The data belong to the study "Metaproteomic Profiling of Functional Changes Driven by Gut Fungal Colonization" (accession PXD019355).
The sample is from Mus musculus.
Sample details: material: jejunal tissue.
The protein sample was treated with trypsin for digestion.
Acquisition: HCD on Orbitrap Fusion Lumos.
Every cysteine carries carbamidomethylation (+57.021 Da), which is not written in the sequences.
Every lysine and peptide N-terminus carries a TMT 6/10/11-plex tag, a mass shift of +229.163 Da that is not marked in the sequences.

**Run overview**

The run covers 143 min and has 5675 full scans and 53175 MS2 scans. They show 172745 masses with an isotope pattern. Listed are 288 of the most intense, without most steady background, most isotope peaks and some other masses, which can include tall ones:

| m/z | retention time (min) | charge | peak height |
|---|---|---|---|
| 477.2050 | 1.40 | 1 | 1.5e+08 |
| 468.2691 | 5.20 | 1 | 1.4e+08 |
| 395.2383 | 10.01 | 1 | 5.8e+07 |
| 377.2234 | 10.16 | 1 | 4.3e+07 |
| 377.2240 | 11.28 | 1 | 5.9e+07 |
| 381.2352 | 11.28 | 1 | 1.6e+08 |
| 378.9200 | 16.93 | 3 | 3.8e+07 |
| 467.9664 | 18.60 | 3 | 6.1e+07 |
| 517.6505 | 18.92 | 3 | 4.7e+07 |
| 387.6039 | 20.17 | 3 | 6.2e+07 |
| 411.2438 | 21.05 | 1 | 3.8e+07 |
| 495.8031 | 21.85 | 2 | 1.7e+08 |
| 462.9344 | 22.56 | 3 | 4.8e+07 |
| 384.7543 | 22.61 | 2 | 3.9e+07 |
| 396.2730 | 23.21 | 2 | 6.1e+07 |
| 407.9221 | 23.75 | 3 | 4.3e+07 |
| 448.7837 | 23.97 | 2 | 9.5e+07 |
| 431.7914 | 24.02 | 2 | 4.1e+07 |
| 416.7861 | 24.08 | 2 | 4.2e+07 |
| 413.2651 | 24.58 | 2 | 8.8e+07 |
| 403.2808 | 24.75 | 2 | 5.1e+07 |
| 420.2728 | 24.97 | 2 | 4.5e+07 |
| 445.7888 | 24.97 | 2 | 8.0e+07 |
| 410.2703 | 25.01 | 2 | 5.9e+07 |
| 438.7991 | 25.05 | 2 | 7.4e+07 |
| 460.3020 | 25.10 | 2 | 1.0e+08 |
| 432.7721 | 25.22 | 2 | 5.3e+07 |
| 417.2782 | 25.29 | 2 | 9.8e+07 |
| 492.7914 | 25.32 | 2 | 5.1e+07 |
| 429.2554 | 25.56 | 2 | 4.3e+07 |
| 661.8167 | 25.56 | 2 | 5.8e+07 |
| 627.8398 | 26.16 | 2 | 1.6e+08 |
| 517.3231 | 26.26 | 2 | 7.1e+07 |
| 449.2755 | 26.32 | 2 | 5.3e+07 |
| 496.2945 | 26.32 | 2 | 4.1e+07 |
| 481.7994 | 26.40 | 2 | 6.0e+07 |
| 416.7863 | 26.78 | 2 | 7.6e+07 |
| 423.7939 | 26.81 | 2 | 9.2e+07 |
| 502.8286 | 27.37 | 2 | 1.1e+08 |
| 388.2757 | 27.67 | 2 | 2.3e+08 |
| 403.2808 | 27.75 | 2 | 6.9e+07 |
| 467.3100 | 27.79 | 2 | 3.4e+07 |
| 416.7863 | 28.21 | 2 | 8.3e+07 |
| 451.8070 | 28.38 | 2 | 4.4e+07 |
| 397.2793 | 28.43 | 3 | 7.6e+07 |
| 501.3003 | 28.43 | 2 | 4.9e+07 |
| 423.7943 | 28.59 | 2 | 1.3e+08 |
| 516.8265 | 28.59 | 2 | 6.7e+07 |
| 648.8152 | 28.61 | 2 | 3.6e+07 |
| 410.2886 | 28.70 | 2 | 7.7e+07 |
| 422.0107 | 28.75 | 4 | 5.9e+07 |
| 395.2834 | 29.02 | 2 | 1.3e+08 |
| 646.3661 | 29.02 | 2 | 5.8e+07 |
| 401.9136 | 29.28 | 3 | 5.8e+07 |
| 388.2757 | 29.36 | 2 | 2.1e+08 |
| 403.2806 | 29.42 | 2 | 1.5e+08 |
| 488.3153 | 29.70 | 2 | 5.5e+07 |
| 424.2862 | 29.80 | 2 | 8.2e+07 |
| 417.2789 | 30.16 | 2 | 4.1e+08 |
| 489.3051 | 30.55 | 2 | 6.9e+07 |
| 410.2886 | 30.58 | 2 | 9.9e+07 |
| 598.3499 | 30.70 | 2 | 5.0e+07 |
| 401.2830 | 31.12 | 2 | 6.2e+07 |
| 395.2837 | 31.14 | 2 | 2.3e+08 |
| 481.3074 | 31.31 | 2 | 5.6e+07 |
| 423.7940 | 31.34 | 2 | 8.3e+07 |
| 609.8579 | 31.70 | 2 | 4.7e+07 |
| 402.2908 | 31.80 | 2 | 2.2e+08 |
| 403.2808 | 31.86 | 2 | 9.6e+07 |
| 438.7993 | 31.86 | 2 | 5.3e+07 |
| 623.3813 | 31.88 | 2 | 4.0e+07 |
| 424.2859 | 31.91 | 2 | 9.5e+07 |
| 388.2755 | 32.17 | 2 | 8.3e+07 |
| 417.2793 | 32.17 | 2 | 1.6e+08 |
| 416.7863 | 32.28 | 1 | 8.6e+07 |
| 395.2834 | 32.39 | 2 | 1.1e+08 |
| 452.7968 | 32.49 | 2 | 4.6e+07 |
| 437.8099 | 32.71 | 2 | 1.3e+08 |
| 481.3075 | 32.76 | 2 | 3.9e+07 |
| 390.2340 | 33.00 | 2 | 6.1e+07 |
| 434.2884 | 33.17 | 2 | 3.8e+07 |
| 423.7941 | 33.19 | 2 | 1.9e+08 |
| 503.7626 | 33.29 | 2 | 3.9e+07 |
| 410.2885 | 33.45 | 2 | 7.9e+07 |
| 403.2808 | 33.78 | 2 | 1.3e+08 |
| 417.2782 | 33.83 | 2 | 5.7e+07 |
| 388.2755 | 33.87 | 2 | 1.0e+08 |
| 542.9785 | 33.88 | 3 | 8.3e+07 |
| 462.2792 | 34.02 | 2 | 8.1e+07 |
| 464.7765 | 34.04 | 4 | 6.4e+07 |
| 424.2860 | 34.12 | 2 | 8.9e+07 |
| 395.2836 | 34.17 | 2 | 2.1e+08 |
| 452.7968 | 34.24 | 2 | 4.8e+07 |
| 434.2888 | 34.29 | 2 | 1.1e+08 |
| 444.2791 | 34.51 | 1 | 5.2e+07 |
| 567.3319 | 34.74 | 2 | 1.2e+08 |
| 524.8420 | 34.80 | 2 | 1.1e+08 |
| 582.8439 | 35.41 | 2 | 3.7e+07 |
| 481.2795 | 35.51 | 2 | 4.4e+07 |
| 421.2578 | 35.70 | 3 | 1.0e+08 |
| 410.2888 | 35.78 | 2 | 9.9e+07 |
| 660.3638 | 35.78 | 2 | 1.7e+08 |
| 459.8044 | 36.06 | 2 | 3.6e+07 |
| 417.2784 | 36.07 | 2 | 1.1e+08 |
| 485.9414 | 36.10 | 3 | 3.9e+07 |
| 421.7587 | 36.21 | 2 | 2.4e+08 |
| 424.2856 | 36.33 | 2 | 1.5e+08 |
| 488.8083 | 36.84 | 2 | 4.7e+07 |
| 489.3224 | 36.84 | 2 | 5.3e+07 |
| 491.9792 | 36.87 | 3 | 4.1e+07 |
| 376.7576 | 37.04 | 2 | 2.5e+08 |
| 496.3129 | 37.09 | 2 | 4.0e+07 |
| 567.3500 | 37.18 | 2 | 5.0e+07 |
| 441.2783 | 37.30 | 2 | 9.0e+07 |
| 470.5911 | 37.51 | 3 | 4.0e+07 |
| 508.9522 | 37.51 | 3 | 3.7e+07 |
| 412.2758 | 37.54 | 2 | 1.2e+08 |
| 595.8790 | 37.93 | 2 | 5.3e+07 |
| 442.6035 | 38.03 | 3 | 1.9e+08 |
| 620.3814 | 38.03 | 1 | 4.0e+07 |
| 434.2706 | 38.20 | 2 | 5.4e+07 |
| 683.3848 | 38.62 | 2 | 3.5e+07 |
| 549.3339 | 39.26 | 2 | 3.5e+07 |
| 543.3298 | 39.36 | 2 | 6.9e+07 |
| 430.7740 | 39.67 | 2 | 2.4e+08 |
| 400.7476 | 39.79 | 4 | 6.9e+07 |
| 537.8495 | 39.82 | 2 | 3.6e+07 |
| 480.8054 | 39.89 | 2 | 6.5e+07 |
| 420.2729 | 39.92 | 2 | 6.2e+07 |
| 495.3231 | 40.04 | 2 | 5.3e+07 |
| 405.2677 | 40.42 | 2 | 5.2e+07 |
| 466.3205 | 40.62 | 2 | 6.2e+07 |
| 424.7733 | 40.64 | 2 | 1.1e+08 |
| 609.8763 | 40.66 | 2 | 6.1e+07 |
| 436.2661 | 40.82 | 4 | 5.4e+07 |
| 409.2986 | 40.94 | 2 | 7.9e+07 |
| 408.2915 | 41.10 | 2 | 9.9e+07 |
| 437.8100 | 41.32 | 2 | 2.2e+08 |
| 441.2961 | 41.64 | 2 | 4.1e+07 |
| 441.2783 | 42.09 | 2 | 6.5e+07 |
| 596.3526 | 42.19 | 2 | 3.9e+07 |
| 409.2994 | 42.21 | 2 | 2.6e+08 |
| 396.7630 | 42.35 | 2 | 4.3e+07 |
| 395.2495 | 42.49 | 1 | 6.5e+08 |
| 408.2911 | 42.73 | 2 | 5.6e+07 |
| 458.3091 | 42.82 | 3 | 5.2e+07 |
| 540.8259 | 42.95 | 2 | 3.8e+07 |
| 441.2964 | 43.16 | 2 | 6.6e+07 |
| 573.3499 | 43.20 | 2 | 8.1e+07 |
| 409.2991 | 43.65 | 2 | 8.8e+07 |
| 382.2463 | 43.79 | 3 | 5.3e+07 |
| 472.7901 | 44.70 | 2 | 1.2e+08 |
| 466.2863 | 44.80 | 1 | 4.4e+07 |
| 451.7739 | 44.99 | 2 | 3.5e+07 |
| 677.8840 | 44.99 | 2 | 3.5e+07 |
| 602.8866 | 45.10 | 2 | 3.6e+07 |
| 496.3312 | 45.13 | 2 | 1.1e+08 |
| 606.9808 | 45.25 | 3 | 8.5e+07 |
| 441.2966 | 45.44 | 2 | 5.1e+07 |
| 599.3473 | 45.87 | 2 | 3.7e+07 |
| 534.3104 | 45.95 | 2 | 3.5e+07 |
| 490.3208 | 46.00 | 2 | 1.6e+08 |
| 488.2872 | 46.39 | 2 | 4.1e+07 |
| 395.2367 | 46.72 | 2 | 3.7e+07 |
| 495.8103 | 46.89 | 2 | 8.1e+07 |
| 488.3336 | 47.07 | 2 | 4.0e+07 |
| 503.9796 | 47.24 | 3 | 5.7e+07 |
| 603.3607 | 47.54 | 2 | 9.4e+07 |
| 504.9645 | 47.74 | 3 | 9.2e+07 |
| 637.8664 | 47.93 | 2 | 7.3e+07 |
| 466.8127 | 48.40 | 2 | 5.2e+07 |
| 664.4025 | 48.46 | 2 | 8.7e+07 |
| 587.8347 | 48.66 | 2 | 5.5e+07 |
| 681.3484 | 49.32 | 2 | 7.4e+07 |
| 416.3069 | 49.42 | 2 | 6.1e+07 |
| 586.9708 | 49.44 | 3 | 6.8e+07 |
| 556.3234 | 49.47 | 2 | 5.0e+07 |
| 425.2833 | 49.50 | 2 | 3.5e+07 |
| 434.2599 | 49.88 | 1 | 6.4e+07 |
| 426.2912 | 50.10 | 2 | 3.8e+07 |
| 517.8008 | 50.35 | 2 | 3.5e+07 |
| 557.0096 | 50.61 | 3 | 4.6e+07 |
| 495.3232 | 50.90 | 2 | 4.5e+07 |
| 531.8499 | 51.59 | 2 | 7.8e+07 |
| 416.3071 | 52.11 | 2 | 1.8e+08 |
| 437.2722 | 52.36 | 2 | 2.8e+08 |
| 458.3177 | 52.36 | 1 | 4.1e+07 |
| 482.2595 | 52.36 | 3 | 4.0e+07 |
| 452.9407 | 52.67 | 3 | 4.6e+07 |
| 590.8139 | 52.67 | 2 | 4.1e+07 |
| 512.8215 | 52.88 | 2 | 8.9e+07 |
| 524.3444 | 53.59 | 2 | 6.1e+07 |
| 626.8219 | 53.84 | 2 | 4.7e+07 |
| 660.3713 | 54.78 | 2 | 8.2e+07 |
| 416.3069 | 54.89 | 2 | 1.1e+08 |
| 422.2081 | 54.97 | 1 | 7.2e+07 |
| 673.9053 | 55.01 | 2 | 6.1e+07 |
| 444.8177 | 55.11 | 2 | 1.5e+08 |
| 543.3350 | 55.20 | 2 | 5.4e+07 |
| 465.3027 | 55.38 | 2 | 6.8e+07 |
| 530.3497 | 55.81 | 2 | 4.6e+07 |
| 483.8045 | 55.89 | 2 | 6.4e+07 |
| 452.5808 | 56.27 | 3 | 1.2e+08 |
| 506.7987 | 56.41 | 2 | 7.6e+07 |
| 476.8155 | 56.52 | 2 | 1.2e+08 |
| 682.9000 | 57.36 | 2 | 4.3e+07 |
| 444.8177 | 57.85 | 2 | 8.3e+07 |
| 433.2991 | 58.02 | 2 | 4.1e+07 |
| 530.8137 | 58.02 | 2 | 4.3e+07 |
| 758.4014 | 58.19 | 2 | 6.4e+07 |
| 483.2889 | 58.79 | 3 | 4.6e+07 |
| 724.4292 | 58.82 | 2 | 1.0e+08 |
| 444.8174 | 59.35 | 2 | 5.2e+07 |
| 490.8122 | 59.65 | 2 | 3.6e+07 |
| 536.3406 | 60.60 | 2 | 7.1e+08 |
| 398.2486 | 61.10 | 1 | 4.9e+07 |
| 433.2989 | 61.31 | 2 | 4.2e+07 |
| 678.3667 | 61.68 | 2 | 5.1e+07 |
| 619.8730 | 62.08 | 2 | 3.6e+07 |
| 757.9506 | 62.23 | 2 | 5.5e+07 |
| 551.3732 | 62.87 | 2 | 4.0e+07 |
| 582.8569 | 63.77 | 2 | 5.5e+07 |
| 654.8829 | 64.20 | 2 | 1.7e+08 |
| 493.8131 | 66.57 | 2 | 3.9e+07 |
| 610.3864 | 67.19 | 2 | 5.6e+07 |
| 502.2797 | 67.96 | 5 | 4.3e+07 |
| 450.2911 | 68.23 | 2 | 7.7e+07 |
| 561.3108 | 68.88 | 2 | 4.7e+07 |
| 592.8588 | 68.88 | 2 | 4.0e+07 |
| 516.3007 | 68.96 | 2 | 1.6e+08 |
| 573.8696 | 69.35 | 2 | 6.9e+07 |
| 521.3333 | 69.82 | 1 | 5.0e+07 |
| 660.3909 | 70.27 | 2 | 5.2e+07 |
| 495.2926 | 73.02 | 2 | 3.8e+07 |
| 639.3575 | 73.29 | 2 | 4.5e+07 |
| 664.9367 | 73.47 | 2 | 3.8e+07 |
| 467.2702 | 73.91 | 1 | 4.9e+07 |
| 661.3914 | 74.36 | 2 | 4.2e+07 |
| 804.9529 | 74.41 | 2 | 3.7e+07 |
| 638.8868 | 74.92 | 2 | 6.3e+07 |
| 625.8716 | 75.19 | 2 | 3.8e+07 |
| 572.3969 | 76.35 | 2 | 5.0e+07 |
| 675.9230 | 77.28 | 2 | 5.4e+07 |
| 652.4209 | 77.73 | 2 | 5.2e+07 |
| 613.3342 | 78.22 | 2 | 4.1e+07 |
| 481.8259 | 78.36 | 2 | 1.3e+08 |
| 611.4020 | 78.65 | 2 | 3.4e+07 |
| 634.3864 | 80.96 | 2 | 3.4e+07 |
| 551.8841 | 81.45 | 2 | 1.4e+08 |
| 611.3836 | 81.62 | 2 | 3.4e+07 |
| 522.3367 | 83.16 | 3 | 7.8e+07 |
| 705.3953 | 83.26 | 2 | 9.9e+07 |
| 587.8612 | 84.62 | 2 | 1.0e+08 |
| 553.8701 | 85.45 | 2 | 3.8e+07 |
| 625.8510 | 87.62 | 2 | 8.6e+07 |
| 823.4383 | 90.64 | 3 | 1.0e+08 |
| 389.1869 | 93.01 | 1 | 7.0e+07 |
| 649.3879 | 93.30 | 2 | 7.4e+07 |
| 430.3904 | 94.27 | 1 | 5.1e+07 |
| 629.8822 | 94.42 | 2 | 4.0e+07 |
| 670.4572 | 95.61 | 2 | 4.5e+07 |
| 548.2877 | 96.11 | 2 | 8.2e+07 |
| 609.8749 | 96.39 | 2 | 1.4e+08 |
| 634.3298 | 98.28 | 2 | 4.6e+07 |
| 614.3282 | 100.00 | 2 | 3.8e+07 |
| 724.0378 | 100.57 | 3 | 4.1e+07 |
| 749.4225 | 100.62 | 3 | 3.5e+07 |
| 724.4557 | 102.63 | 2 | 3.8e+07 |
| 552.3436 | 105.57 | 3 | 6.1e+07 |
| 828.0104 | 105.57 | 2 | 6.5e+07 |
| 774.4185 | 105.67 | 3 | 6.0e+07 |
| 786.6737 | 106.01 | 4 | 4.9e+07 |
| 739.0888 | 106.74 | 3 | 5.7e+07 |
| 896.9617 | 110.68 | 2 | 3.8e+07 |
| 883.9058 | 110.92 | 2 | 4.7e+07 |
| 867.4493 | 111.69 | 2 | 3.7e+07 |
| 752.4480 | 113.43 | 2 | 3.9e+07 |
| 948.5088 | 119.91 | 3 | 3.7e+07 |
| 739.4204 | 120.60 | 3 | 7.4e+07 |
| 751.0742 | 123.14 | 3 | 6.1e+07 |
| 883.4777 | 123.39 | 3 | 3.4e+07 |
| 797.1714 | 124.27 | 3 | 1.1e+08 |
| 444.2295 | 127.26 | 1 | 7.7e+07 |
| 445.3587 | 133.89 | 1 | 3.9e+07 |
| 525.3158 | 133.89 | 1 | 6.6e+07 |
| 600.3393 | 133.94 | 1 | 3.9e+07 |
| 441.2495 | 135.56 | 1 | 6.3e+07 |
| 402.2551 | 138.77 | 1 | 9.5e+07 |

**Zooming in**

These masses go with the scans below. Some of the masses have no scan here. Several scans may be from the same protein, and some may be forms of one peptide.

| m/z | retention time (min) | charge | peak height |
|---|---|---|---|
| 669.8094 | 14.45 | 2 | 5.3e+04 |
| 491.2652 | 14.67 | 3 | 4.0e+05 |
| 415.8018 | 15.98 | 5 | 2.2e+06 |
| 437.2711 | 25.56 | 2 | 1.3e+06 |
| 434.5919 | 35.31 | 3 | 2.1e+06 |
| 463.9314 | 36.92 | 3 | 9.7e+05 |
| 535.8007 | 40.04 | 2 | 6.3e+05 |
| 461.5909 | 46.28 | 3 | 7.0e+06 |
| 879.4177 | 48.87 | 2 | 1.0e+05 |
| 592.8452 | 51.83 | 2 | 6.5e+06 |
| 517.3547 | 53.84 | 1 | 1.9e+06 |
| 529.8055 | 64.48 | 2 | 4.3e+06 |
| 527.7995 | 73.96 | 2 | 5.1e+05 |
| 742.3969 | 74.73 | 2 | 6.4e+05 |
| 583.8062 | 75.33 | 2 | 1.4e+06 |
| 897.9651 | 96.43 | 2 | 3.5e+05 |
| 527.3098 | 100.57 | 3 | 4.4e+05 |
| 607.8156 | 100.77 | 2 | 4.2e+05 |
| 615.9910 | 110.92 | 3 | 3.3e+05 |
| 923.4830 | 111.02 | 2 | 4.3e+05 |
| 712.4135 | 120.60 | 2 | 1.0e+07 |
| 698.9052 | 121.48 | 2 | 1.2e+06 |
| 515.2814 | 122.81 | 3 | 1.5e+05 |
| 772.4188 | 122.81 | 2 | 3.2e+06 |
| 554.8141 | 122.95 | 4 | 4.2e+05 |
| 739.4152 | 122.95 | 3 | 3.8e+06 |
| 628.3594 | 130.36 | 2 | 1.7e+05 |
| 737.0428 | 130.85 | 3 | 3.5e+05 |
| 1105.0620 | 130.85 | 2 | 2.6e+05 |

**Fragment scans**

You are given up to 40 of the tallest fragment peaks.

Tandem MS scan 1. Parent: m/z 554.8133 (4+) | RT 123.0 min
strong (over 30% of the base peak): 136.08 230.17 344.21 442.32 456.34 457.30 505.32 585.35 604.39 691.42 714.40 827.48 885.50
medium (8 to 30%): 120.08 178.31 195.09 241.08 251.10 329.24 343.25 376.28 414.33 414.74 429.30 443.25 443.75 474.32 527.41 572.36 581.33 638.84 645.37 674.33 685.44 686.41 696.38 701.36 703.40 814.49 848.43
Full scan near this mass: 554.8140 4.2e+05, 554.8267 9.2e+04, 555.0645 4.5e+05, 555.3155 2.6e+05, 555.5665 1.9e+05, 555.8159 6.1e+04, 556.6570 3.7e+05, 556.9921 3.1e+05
Assignment: NLQELLDYIGHSVEK, 70%; alternatively NLQEILDYIGHSVEK, 30%
Source protein: a variant or close relative of Cytochrome P450 2B10 (Cyp2b10, P12791)
Ions assigned, taking the likeliest candidate:
376.28	y1
505.32	y2
604.39	y3
691.42	y4
414.74	y5^2+
885.50	y6
443.25	y6^2+
581.33	y8^2+
638.84	y9^2+
344.21	b1
457.30	b2
585.35	b3
714.40	b4
827.48	b5
696.38	b4-H2O
429.30	a2
686.41	a4
195.09	internal GH
136.08	Y immonium
230.17	whole tag
443.75	y6^2+ isotope

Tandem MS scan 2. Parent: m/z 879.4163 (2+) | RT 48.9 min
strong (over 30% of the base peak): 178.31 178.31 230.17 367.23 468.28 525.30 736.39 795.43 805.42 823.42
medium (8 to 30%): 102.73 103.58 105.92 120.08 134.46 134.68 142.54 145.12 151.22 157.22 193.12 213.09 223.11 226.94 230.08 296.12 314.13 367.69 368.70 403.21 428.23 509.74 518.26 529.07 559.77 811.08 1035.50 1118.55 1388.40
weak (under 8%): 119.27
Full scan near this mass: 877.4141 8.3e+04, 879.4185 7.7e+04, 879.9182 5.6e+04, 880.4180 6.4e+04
Assignment: HTGPNSPDTANDGFV, 80%; alternatively something unlisted, 20%
Source protein: Heterogeneous nuclear ribonucleoprotein H (Hnrnph1, O35737) (or a close relative), if the peptide is right
Ions assigned:
367.23	b1
468.28	b2
525.30	b3
736.39	b5
823.42	b6
1035.50	b8
518.26	b8^2+
805.42	b6-H2O
509.74	b8-NH3^2+
1118.55	b9-H2O
559.77	b9-H2O^2+
795.43	a6
296.12	internal PDT-H2O
314.13	internal PDT
120.08	F immonium
230.17	whole tag

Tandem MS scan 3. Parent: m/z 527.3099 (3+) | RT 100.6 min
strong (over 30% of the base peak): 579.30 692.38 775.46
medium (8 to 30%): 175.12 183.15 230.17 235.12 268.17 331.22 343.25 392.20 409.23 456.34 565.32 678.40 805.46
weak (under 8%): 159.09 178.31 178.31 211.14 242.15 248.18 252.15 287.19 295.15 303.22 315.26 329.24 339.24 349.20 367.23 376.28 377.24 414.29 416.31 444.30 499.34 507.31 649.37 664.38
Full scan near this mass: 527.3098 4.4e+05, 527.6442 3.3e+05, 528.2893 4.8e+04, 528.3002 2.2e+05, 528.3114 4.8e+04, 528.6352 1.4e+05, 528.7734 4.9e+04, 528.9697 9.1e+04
Assignment: FSDLIPIGVPHR, 99%
Source protein: Cytochrome P450 2B10 (Cyp2b10, P12791)
Ions assigned:
175.12	y1
409.23	y3
565.32	y5
678.40	y6
775.46	y7
377.24	b1
579.30	b3
692.38	b4
805.46	b5
295.15	y2-NH3
392.20	y3-NH3
664.38	a4
183.15	internal IP-CO
211.14	internal IP
235.12	internal PH
268.17	internal PIG
367.23	internal PIGV
230.17	whole tag

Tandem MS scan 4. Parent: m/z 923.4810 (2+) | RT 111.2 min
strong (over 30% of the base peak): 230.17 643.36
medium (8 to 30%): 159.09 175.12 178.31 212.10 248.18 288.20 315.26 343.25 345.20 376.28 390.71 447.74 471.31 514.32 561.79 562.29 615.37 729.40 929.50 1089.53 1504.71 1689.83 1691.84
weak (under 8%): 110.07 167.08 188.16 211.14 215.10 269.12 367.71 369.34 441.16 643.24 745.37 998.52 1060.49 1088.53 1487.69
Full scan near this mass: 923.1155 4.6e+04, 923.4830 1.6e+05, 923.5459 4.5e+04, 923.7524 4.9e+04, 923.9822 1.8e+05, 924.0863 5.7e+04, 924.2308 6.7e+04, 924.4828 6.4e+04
Assignment: IQEEAQCLVEELR, 99%
Source protein: Cytochrome P450 2B10 (Cyp2b10, P12791)
Ions assigned:
175.12	y1
288.20	y2
343.25	b1
471.31	b2
729.40	b4
1088.53	b7
315.26	a1
230.17	whole tag
1089.53	b7 isotope

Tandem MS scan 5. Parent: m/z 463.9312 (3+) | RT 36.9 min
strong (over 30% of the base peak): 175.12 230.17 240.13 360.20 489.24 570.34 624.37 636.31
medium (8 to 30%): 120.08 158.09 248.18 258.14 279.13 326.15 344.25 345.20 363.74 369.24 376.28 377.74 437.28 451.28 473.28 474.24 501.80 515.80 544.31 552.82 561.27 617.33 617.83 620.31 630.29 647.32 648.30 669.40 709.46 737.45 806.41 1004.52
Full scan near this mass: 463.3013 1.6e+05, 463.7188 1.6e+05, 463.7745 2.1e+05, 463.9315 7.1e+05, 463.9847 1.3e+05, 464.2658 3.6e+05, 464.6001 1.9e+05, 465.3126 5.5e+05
Assignment: RPTGLFEGQR, 99%
Source protein: Phosphoglucomutase-like protein 5 (Pgm5, Q8BZF8)
Ions assigned:
175.12	y1
360.20	y3
489.24	y4
636.31	y5
806.41	y7
1004.52	y9
377.74	b5^2+
451.28	b6^2+
515.80	b7^2+
544.31	b8^2+
158.09	y1-NH3
624.37	b4-NH3
737.45	b5-NH3
120.08	F immonium
230.17	whole tag

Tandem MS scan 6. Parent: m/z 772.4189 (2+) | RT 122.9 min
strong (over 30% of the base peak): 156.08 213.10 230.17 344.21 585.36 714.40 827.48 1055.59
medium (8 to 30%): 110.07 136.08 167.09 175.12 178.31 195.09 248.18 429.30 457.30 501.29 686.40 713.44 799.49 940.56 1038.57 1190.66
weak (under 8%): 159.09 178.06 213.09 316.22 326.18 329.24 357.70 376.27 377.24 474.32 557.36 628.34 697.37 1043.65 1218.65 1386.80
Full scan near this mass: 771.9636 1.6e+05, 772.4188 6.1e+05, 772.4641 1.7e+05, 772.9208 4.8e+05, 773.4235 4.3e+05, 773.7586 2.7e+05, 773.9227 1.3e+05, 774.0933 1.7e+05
Assignment: NLQELLDYIGH, 90%; alternatively NLQEILDYIGH, 10%
Source protein: Cytochrome P450 2B10 (Cyp2b10, P12791) (or a close relative)
Ions assigned, taking the likeliest candidate:
156.08	y1
213.10	y2
326.18	y3
344.21	b1
457.30	b2
585.36	b3
714.40	b4
827.48	b5
940.56	b6
1055.59	b7
1218.65	b8
195.09	y2-H2O
697.37	b4-NH3
1038.57	b7-NH3
316.22	a1
429.30	a2
557.36	a3
686.40	a4
799.49	a5
1190.66	a8
110.07	H immonium
136.08	Y immonium
230.17	whole tag

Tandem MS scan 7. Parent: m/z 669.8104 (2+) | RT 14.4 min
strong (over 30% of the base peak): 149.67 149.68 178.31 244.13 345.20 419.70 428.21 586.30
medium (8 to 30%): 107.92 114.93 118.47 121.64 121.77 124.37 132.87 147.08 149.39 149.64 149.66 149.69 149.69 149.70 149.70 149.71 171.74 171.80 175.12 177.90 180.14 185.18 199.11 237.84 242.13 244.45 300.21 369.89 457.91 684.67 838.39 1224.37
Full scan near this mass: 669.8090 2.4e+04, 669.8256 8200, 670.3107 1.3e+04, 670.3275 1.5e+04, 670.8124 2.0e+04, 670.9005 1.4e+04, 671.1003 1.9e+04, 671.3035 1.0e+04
Assignment: DPSGHDQEPQ, 98%
Source protein: Phosphoglucomutase-like protein 5 (Pgm5, Q8BZF8)
Ions assigned:
147.08	y1
244.13	y2
345.20	b1
586.30	b4
838.39	b6
419.70	b6^2+

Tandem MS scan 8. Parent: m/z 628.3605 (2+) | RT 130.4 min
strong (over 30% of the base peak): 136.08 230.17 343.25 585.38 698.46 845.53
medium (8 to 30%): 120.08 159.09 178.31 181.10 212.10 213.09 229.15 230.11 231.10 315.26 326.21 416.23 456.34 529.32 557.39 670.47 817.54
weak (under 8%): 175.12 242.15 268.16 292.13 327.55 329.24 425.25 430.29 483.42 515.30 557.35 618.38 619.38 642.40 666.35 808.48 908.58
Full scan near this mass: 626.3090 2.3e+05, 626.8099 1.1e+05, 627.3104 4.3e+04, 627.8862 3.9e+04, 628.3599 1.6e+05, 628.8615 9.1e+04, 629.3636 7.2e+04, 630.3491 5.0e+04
Assignment: LLELFYQT, 95%
Source protein: Cytochrome P450 2B10 (Cyp2b10, P12791)
Ions assigned:
343.25	b1
456.34	b2
585.38	b3
698.46	b4
845.53	b5
230.11	y2-H2O
231.10	y2-NH3
315.26	a1
557.39	a3
670.47	a4
817.54	a5
292.13	internal YQ
120.08	F immonium
136.08	Y immonium
230.17	whole tag

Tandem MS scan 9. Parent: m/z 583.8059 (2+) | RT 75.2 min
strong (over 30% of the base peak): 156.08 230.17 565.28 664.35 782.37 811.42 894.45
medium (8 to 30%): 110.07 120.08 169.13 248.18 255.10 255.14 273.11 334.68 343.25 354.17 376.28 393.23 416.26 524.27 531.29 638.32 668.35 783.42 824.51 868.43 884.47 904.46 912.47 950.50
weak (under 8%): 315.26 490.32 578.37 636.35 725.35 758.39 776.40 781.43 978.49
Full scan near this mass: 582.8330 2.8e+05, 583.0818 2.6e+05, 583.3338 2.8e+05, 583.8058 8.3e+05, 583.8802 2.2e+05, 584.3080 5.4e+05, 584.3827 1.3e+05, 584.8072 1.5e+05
Assignment: YGDVFTVH, 99%
Source protein: Cytochrome P450 2B10 (Cyp2b10, P12791) (or a close relative)
Ions assigned:
156.08	y1
255.14	y2
393.23	b1
565.28	b3
664.35	b4
811.42	b5
912.47	b6
894.45	b6-H2O
636.35	a4
783.42	a5
884.47	a6
110.07	H immonium
120.08	F immonium
230.17	whole tag

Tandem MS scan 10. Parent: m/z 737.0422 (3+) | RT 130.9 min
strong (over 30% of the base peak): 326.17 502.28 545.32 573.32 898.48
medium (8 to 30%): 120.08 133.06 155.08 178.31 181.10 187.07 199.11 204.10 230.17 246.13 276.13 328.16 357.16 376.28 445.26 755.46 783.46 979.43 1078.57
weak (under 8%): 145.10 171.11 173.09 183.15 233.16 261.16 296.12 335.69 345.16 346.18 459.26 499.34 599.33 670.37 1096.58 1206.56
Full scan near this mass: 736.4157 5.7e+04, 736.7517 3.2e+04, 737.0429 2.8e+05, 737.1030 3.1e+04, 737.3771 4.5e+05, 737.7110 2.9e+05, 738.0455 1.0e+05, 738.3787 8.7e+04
Assignment: SQGAPLDPTFLFQCITAN, 99%
Source protein: Cytochrome P450 2B10 (Cyp2b10, P12791)
Ions assigned:
133.06	y1
204.10	y2
445.26	b2
502.28	b3
573.32	b4
670.37	b5
783.46	b6
898.48	b7
1096.58	b9
187.07	y2-NH3
1078.57	b9-H2O
545.32	a4
755.46	a6
145.10	internal TA-CO
155.08	internal TA-H2O
171.11	internal PT-CO
173.09	internal TA
181.10	internal PT-H2O
199.11	internal PT
233.16	internal FL-CO
261.16	internal FL
276.13	internal FQ
326.17	internal PLD
328.16	internal PTF-H2O
346.18	internal PTF
459.26	internal PTFL
120.08	F immonium
230.17	whole tag

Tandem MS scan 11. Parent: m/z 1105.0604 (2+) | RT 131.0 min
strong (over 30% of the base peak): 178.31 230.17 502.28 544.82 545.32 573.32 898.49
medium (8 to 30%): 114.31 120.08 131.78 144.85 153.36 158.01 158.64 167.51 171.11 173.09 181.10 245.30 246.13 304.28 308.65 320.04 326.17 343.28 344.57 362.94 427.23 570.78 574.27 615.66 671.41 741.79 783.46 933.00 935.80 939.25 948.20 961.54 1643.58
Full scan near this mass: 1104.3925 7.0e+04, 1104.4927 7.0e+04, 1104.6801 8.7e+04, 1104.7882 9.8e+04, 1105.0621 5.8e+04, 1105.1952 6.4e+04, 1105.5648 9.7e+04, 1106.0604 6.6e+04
The same neutral mass as scan 10, in a different charge state and at about the same time. Shared peaks include that scan's b3, b4, b6 and b7.
Assignment: SQGAPLDPTFLFQCITAN, 60%; alternatively something unlisted, 40%
Source protein: Cytochrome P450 2B10 (Cyp2b10, P12791), if the peptide is right
Ions assigned:
502.28	b3
573.32	b4
783.46	b6
898.49	b7
545.32	a4
326.17	internal PLD
120.08	F immonium
230.17	whole tag

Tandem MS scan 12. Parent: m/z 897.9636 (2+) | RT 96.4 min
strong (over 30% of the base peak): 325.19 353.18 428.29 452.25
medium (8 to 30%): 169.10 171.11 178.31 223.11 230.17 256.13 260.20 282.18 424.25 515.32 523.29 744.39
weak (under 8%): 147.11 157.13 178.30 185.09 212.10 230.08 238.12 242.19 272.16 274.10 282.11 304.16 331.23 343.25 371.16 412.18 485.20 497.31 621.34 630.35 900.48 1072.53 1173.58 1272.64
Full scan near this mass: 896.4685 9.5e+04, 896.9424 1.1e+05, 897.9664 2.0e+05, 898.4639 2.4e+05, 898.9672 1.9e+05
Assignment: not identified

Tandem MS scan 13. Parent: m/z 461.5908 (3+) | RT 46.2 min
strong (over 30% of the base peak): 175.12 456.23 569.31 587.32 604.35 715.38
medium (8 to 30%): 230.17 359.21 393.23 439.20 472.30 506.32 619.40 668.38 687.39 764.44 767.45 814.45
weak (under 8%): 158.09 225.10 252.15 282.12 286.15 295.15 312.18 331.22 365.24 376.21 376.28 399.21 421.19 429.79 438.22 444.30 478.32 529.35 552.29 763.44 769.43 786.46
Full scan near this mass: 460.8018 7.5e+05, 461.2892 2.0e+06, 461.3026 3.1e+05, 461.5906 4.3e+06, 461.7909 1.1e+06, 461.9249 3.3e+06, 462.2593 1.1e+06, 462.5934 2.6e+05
Assignment: EIDQVIGSHR, 99%
Source protein: Cytochrome P450 2B10 (Cyp2b10, P12791) (or a close relative)
Ions assigned:
175.12	y1
312.18	y2
399.21	y3
456.23	y4
569.31	y5
668.38	y6
359.21	b1
472.30	b2
587.32	b3
715.38	b4
814.45	b5
158.09	y1-NH3
295.15	y2-NH3
438.22	y4-H2O
439.20	y4-NH3
552.29	y5-NH3
331.22	a1
444.30	a2
687.39	a4
786.46	a5
225.10	internal SH
282.12	internal GSH
230.17	whole tag

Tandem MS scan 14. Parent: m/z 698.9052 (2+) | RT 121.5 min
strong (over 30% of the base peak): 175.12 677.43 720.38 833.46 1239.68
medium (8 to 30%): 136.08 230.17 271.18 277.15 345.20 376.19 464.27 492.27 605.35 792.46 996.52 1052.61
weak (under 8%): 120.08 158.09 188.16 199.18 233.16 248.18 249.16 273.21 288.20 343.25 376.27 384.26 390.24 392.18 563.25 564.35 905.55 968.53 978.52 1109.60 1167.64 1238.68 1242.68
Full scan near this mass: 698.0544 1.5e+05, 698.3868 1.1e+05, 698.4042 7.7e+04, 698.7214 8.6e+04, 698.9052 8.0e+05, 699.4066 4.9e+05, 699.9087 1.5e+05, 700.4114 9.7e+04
Assignment: DFIDIYLLR, 99%
Source protein: Cytochrome P450 2B10 (Cyp2b10, P12791)
Ions assigned:
175.12	y1
288.20	y2
564.35	y4
677.43	y5
792.46	y6
905.55	y7
1052.61	y8
345.20	b1
492.27	b2
605.35	b3
720.38	b4
833.46	b5
996.52	b6
1109.60	b7
158.09	y1-NH3
271.18	y2-NH3
384.26	y3-NH3
978.52	b6-H2O
464.27	a2
968.53	a6
249.16	internal IY-CO
277.15	internal IY
376.19	internal FID
390.24	internal IYL
392.18	internal DIY
120.08	F immonium
136.08	Y immonium
230.17	whole tag

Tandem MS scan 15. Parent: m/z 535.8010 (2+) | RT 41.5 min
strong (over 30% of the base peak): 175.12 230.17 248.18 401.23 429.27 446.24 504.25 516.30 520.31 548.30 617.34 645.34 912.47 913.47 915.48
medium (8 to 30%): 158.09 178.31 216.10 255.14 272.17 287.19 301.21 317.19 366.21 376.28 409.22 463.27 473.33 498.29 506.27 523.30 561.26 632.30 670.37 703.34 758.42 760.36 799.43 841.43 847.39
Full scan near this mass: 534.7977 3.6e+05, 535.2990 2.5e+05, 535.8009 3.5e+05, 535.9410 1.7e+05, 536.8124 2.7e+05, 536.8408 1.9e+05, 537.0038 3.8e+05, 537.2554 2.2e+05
Assignment: GNFPPGPR, 98%
Source protein: Cytochrome P450 2B10 (Cyp2b10, P12791)
Ions assigned:
175.12	y1
272.17	y2
523.30	y5
670.37	y6
287.19	b1
401.23	b2
548.30	b3
799.43	b6
158.09	y1-NH3
255.14	y2-NH3
409.22	y4-NH3
506.27	y5-NH3
520.31	a3
230.17	whole tag

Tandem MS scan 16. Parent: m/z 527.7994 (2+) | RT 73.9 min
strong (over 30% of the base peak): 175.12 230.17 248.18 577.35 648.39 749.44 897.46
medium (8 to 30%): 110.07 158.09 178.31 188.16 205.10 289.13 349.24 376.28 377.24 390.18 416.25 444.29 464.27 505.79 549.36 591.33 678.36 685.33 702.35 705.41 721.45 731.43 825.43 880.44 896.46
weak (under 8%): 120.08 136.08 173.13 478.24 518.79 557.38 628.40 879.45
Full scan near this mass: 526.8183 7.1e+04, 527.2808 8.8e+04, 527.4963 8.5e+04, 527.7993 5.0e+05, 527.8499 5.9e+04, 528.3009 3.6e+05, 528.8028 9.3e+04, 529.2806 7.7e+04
Assignment: FSLATMR, 99%
Source protein: Cytochrome P450 2B10 (Cyp2b10, P12791) (or a close relative)
Ions assigned:
175.12	y1
478.24	y4
591.33	y5
678.36	y6
377.24	b1
464.27	b2
577.35	b3
648.39	b4
749.44	b5
158.09	y1-NH3
289.13	y2-NH3
390.18	y3-NH3
731.43	b5-H2O
349.24	a1
549.36	a3
721.45	a5
518.79	prec-H2O^2+
120.08	F immonium
230.17	whole tag

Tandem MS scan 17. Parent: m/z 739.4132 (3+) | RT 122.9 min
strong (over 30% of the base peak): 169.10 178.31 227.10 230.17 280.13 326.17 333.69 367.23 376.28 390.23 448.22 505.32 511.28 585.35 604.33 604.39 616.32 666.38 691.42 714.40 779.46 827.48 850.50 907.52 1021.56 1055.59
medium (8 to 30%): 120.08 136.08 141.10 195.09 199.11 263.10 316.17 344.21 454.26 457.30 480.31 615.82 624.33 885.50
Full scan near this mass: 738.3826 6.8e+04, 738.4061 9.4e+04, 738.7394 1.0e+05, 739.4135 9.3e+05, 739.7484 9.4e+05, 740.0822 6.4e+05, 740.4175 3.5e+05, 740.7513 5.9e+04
Against scan 6, this peptide measures about 672.39 Da heavier. Recurring here: scan 6's b1, b2, b3, b4, b5 and b7. Moved by the same mass: scan 6's y2 to 885.50 (y6 here).
Assignment: NLQELLDYIGHSVEK, 70%; alternatively NLQEILDYIGHSVEK, 30%
Source protein: a variant or close relative of Cytochrome P450 2B10 (Cyp2b10, P12791)
Ions assigned, taking the likeliest candidate:
376.28	y1
505.32	y2
604.39	y3
691.42	y4
885.50	y6
344.21	b1
457.30	b2
585.35	b3
714.40	b4
827.48	b5
1055.59	b7
136.08	Y immonium
230.17	whole tag

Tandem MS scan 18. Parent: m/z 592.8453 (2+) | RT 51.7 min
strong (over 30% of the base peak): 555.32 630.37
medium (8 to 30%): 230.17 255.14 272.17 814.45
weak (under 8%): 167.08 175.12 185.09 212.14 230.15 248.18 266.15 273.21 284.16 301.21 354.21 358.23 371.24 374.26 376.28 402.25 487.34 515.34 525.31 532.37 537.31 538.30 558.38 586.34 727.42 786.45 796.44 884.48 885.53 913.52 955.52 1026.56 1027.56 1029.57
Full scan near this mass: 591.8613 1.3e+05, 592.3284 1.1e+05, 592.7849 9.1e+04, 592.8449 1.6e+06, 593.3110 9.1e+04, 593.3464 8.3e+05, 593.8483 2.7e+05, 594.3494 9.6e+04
Assignment: ATLDPSVPR, 99%
Source protein: Cytochrome P450 2B10 (Cyp2b10, P12791)
Ions assigned:
175.12	y1
272.17	y2
371.24	y3
555.32	y5
884.48	y8
301.21	b1
402.25	b2
515.34	b3
630.37	b4
727.42	b5
814.45	b6
913.52	b7
255.14	y2-NH3
354.21	y3-NH3
537.31	y5-H2O
538.30	y5-NH3
796.44	b6-H2O
273.21	a1
374.26	a2
487.34	a3
786.45	a6
885.53	a7
167.08	internal PS-H2O
185.09	internal PS
266.15	internal PSV-H2O
284.16	internal PSV
230.17	whole tag

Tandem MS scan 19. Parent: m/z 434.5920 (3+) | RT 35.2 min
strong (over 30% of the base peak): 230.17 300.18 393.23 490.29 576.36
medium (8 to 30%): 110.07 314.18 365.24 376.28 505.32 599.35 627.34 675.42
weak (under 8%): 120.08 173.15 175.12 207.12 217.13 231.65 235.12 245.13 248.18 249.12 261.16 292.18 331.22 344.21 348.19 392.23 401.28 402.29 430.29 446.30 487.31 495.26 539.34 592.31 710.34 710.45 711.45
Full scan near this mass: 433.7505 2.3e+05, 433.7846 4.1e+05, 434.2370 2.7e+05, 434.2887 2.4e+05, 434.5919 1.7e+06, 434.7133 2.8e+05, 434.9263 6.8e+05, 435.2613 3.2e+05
Assignment: YPHVAEK, 99%
Source protein: a variant or close relative of Cytochrome P450 2B10 (Cyp2b10, P12791)
Ions assigned:
376.28	y1
505.32	y2
576.36	y3
675.42	y4
393.23	b1
490.29	b2
627.34	b3
314.18	b3^2+
487.31	y2-H2O
365.24	a1
599.35	a3
207.12	internal PH-CO
235.12	internal PH
110.07	H immonium
230.17	whole tag

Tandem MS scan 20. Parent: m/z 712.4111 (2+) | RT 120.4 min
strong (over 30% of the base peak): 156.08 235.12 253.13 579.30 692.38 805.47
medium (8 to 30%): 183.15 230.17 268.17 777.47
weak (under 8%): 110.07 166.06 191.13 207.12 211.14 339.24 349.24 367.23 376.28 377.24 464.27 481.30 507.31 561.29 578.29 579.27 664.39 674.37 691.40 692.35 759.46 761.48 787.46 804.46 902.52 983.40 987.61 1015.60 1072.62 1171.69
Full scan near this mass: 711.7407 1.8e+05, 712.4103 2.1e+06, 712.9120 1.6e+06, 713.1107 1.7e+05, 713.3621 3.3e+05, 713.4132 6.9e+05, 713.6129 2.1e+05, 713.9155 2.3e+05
Compared with scan 3, this peptide measures about 156.10 Da lighter. The peaks in common include that scan's b1, b3, b4 and b5. Shifted by that mass: that scan's y3 to 253.13 (y2 here).
Assignment: FSDLIPIGVPH, 99%
Source protein: Cytochrome P450 2B10 (Cyp2b10, P12791)
Ions assigned:
156.08	y1
253.13	y2
377.24	b1
464.27	b2
579.30	b3
692.38	b4
805.47	b5
902.52	b6
1015.60	b7
1072.62	b8
1171.69	b9
235.12	y2-H2O
561.29	b3-H2O
674.37	b4-H2O
787.46	b5-H2O
349.24	a1
664.39	a4
777.47	a5
987.61	a7
183.15	internal IP-CO
211.14	internal IP
268.17	internal PIG
367.23	internal PIGV
110.07	H immonium
230.17	whole tag

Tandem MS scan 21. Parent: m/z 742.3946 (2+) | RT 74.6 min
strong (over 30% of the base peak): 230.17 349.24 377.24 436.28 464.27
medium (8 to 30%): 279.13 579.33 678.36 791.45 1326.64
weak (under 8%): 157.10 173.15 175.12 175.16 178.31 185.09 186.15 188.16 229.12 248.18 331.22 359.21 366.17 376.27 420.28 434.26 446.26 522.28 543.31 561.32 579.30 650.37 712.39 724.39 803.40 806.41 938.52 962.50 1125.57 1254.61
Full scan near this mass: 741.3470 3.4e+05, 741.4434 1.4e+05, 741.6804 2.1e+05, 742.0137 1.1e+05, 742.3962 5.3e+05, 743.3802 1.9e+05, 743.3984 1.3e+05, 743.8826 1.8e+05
Assignment: EYGVIFANGER, 90%
Source protein: Cytochrome P450 2B10 (Cyp2b10, P12791)
Ions assigned:
175.12	y1
806.41	y7
962.50	y9
1125.57	y10
359.21	b1
522.28	b2
579.30	b3
678.36	b4
791.45	b5
938.52	b6
331.22	a1
650.37	a4
230.17	whole tag

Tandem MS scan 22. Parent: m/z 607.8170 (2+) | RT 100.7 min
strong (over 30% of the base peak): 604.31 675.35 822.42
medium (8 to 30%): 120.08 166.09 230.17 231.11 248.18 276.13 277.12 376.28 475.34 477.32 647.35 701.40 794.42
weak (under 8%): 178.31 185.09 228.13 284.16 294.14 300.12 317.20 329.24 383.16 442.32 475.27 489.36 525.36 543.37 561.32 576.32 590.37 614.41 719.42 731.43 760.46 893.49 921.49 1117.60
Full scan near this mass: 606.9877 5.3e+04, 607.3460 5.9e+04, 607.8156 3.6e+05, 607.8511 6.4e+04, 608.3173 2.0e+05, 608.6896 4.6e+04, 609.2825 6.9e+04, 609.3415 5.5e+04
Assignment: STGEAFVQF, 99%
Source protein: Heterogeneous nuclear ribonucleoprotein H (Hnrnph1, O35737) (or a close relative)
Ions assigned:
166.09	y1
294.14	y2
317.20	b1
475.27	b3
604.31	b4
675.35	b5
822.42	b6
921.49	b7
276.13	y2-H2O
277.12	y2-NH3
576.32	a4
647.35	a5
794.42	a6
893.49	a7
228.13	internal VQ
120.08	F immonium
230.17	whole tag

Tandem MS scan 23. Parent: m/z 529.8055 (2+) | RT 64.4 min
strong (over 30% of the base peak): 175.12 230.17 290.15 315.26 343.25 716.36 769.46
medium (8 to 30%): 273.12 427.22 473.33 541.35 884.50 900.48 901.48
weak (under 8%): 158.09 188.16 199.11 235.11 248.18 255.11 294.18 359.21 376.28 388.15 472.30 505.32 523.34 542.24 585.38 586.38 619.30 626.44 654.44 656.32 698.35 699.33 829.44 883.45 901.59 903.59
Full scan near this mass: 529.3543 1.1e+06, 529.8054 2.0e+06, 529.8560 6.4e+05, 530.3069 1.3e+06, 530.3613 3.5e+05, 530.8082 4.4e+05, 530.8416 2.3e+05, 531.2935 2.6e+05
Assignment: LPTLDDR, 99%
Source protein: Cytochrome P450 2B10 (Cyp2b10, P12791) (or a close relative)
Ions assigned:
175.12	y1
290.15	y2
619.30	y5
716.36	y6
343.25	b1
541.35	b3
654.44	b4
769.46	b5
884.50	b6
158.09	y1-NH3
273.12	y2-NH3
388.15	y3-NH3
698.35	y6-H2O
699.33	y6-NH3
523.34	b3-H2O
315.26	a1
626.44	a4
199.11	internal PT
427.22	internal PTLD
542.24	internal PTLDD
230.17	whole tag

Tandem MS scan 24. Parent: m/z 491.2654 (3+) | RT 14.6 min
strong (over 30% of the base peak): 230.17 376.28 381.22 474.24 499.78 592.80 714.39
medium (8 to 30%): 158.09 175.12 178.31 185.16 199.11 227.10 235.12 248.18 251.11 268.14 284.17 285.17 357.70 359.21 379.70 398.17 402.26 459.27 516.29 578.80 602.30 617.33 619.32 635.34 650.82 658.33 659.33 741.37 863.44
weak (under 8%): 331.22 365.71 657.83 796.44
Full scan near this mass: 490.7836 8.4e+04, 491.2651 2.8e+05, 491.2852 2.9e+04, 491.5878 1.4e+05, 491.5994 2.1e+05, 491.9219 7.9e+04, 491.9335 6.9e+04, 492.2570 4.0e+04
Assignment: EDQRPTGGGGLR, 99%
Source protein: Phosphoglucomutase-like protein 5 (Pgm5, Q8BZF8)
Ions assigned:
175.12	y1
516.29	y6
617.33	y7
714.39	y8
357.70	y8^2+
499.78	y10^2+
359.21	b1
474.24	b2
602.30	b3
379.70	b4^2+
592.80	b10^2+
158.09	y1-NH3
741.37	b4-NH3
331.22	a1
199.11	internal PT
285.17	internal QR
230.17	whole tag

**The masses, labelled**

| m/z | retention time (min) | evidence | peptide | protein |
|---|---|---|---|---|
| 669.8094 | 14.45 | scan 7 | DPSGHDQEPQ | Pgm5 |
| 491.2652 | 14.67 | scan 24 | EDQRPTGGGGLR | Pgm5 |
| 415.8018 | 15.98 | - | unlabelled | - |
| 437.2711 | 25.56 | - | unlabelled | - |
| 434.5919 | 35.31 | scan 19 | YPHVAEK | a variant or close relative of Cyp2b10 |
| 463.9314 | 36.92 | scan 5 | RPTGLFEGQR | Pgm5 |
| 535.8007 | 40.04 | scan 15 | GNFPPGPR | Cyp2b10 |
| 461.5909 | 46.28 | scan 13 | EIDQVIGSHR | Cyp2b10 (or a close relative) |
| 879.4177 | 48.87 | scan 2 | HTGPNSPDTANDGFV (uncertain) | Hnrnph1 (or a close relative), if the peptide is right |
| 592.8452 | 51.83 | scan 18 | ATLDPSVPR | Cyp2b10 |
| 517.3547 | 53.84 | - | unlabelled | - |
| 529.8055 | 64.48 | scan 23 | LPTLDDR | Cyp2b10 (or a close relative) |
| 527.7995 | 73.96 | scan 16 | FSLATMR | Cyp2b10 (or a close relative) |
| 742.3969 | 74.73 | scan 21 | EYGVIFANGER | Cyp2b10 |
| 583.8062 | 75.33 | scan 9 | YGDVFTVH | Cyp2b10 (or a close relative) |
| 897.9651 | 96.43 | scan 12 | unlabelled | - |
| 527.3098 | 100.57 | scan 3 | FSDLIPIGVPHR | Cyp2b10 |
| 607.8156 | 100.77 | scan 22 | STGEAFVQF | Hnrnph1 (or a close relative) |
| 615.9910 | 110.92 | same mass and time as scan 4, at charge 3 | IQEEAQCLVEELR | Cyp2b10 |
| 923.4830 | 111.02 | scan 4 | IQEEAQCLVEELR | Cyp2b10 |
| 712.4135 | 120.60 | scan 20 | FSDLIPIGVPH | Cyp2b10 |
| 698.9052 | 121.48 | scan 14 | DFIDIYLLR | Cyp2b10 |
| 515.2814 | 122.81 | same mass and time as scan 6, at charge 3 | NLQELLDYIGH | Cyp2b10 (or a close relative) |
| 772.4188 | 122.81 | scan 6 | NLQELLDYIGH | Cyp2b10 (or a close relative) |
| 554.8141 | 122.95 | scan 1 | NLQELLDYIGHSVEK (I or L uncertain) | a variant or close relative of Cyp2b10 |
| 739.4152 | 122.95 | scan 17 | NLQELLDYIGHSVEK (I or L uncertain) | a variant or close relative of Cyp2b10 |
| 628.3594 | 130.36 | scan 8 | LLELFYQT | Cyp2b10 |
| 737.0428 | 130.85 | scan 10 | SQGAPLDPTFLFQCITAN | Cyp2b10 |
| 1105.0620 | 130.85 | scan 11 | SQGAPLDPTFLFQCITAN (uncertain) | Cyp2b10, if the peptide is right |

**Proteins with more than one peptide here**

- Scans 1, 3, 4, 6, 8, 9, 10, 13, 14, 15, 16, 17, 18, 19, 20, 21 and 23: 16 peptides of Cytochrome P450 2B10 (Cyp2b10, P12791) or of its close relatives. Scan 11 may belong here too.
- Scans 5, 7 and 24: 3 peptides of Phosphoglucomutase-like protein 5 (Pgm5, Q8BZF8). These scans cover residues 17-38 and 529-538 of its 567 residues.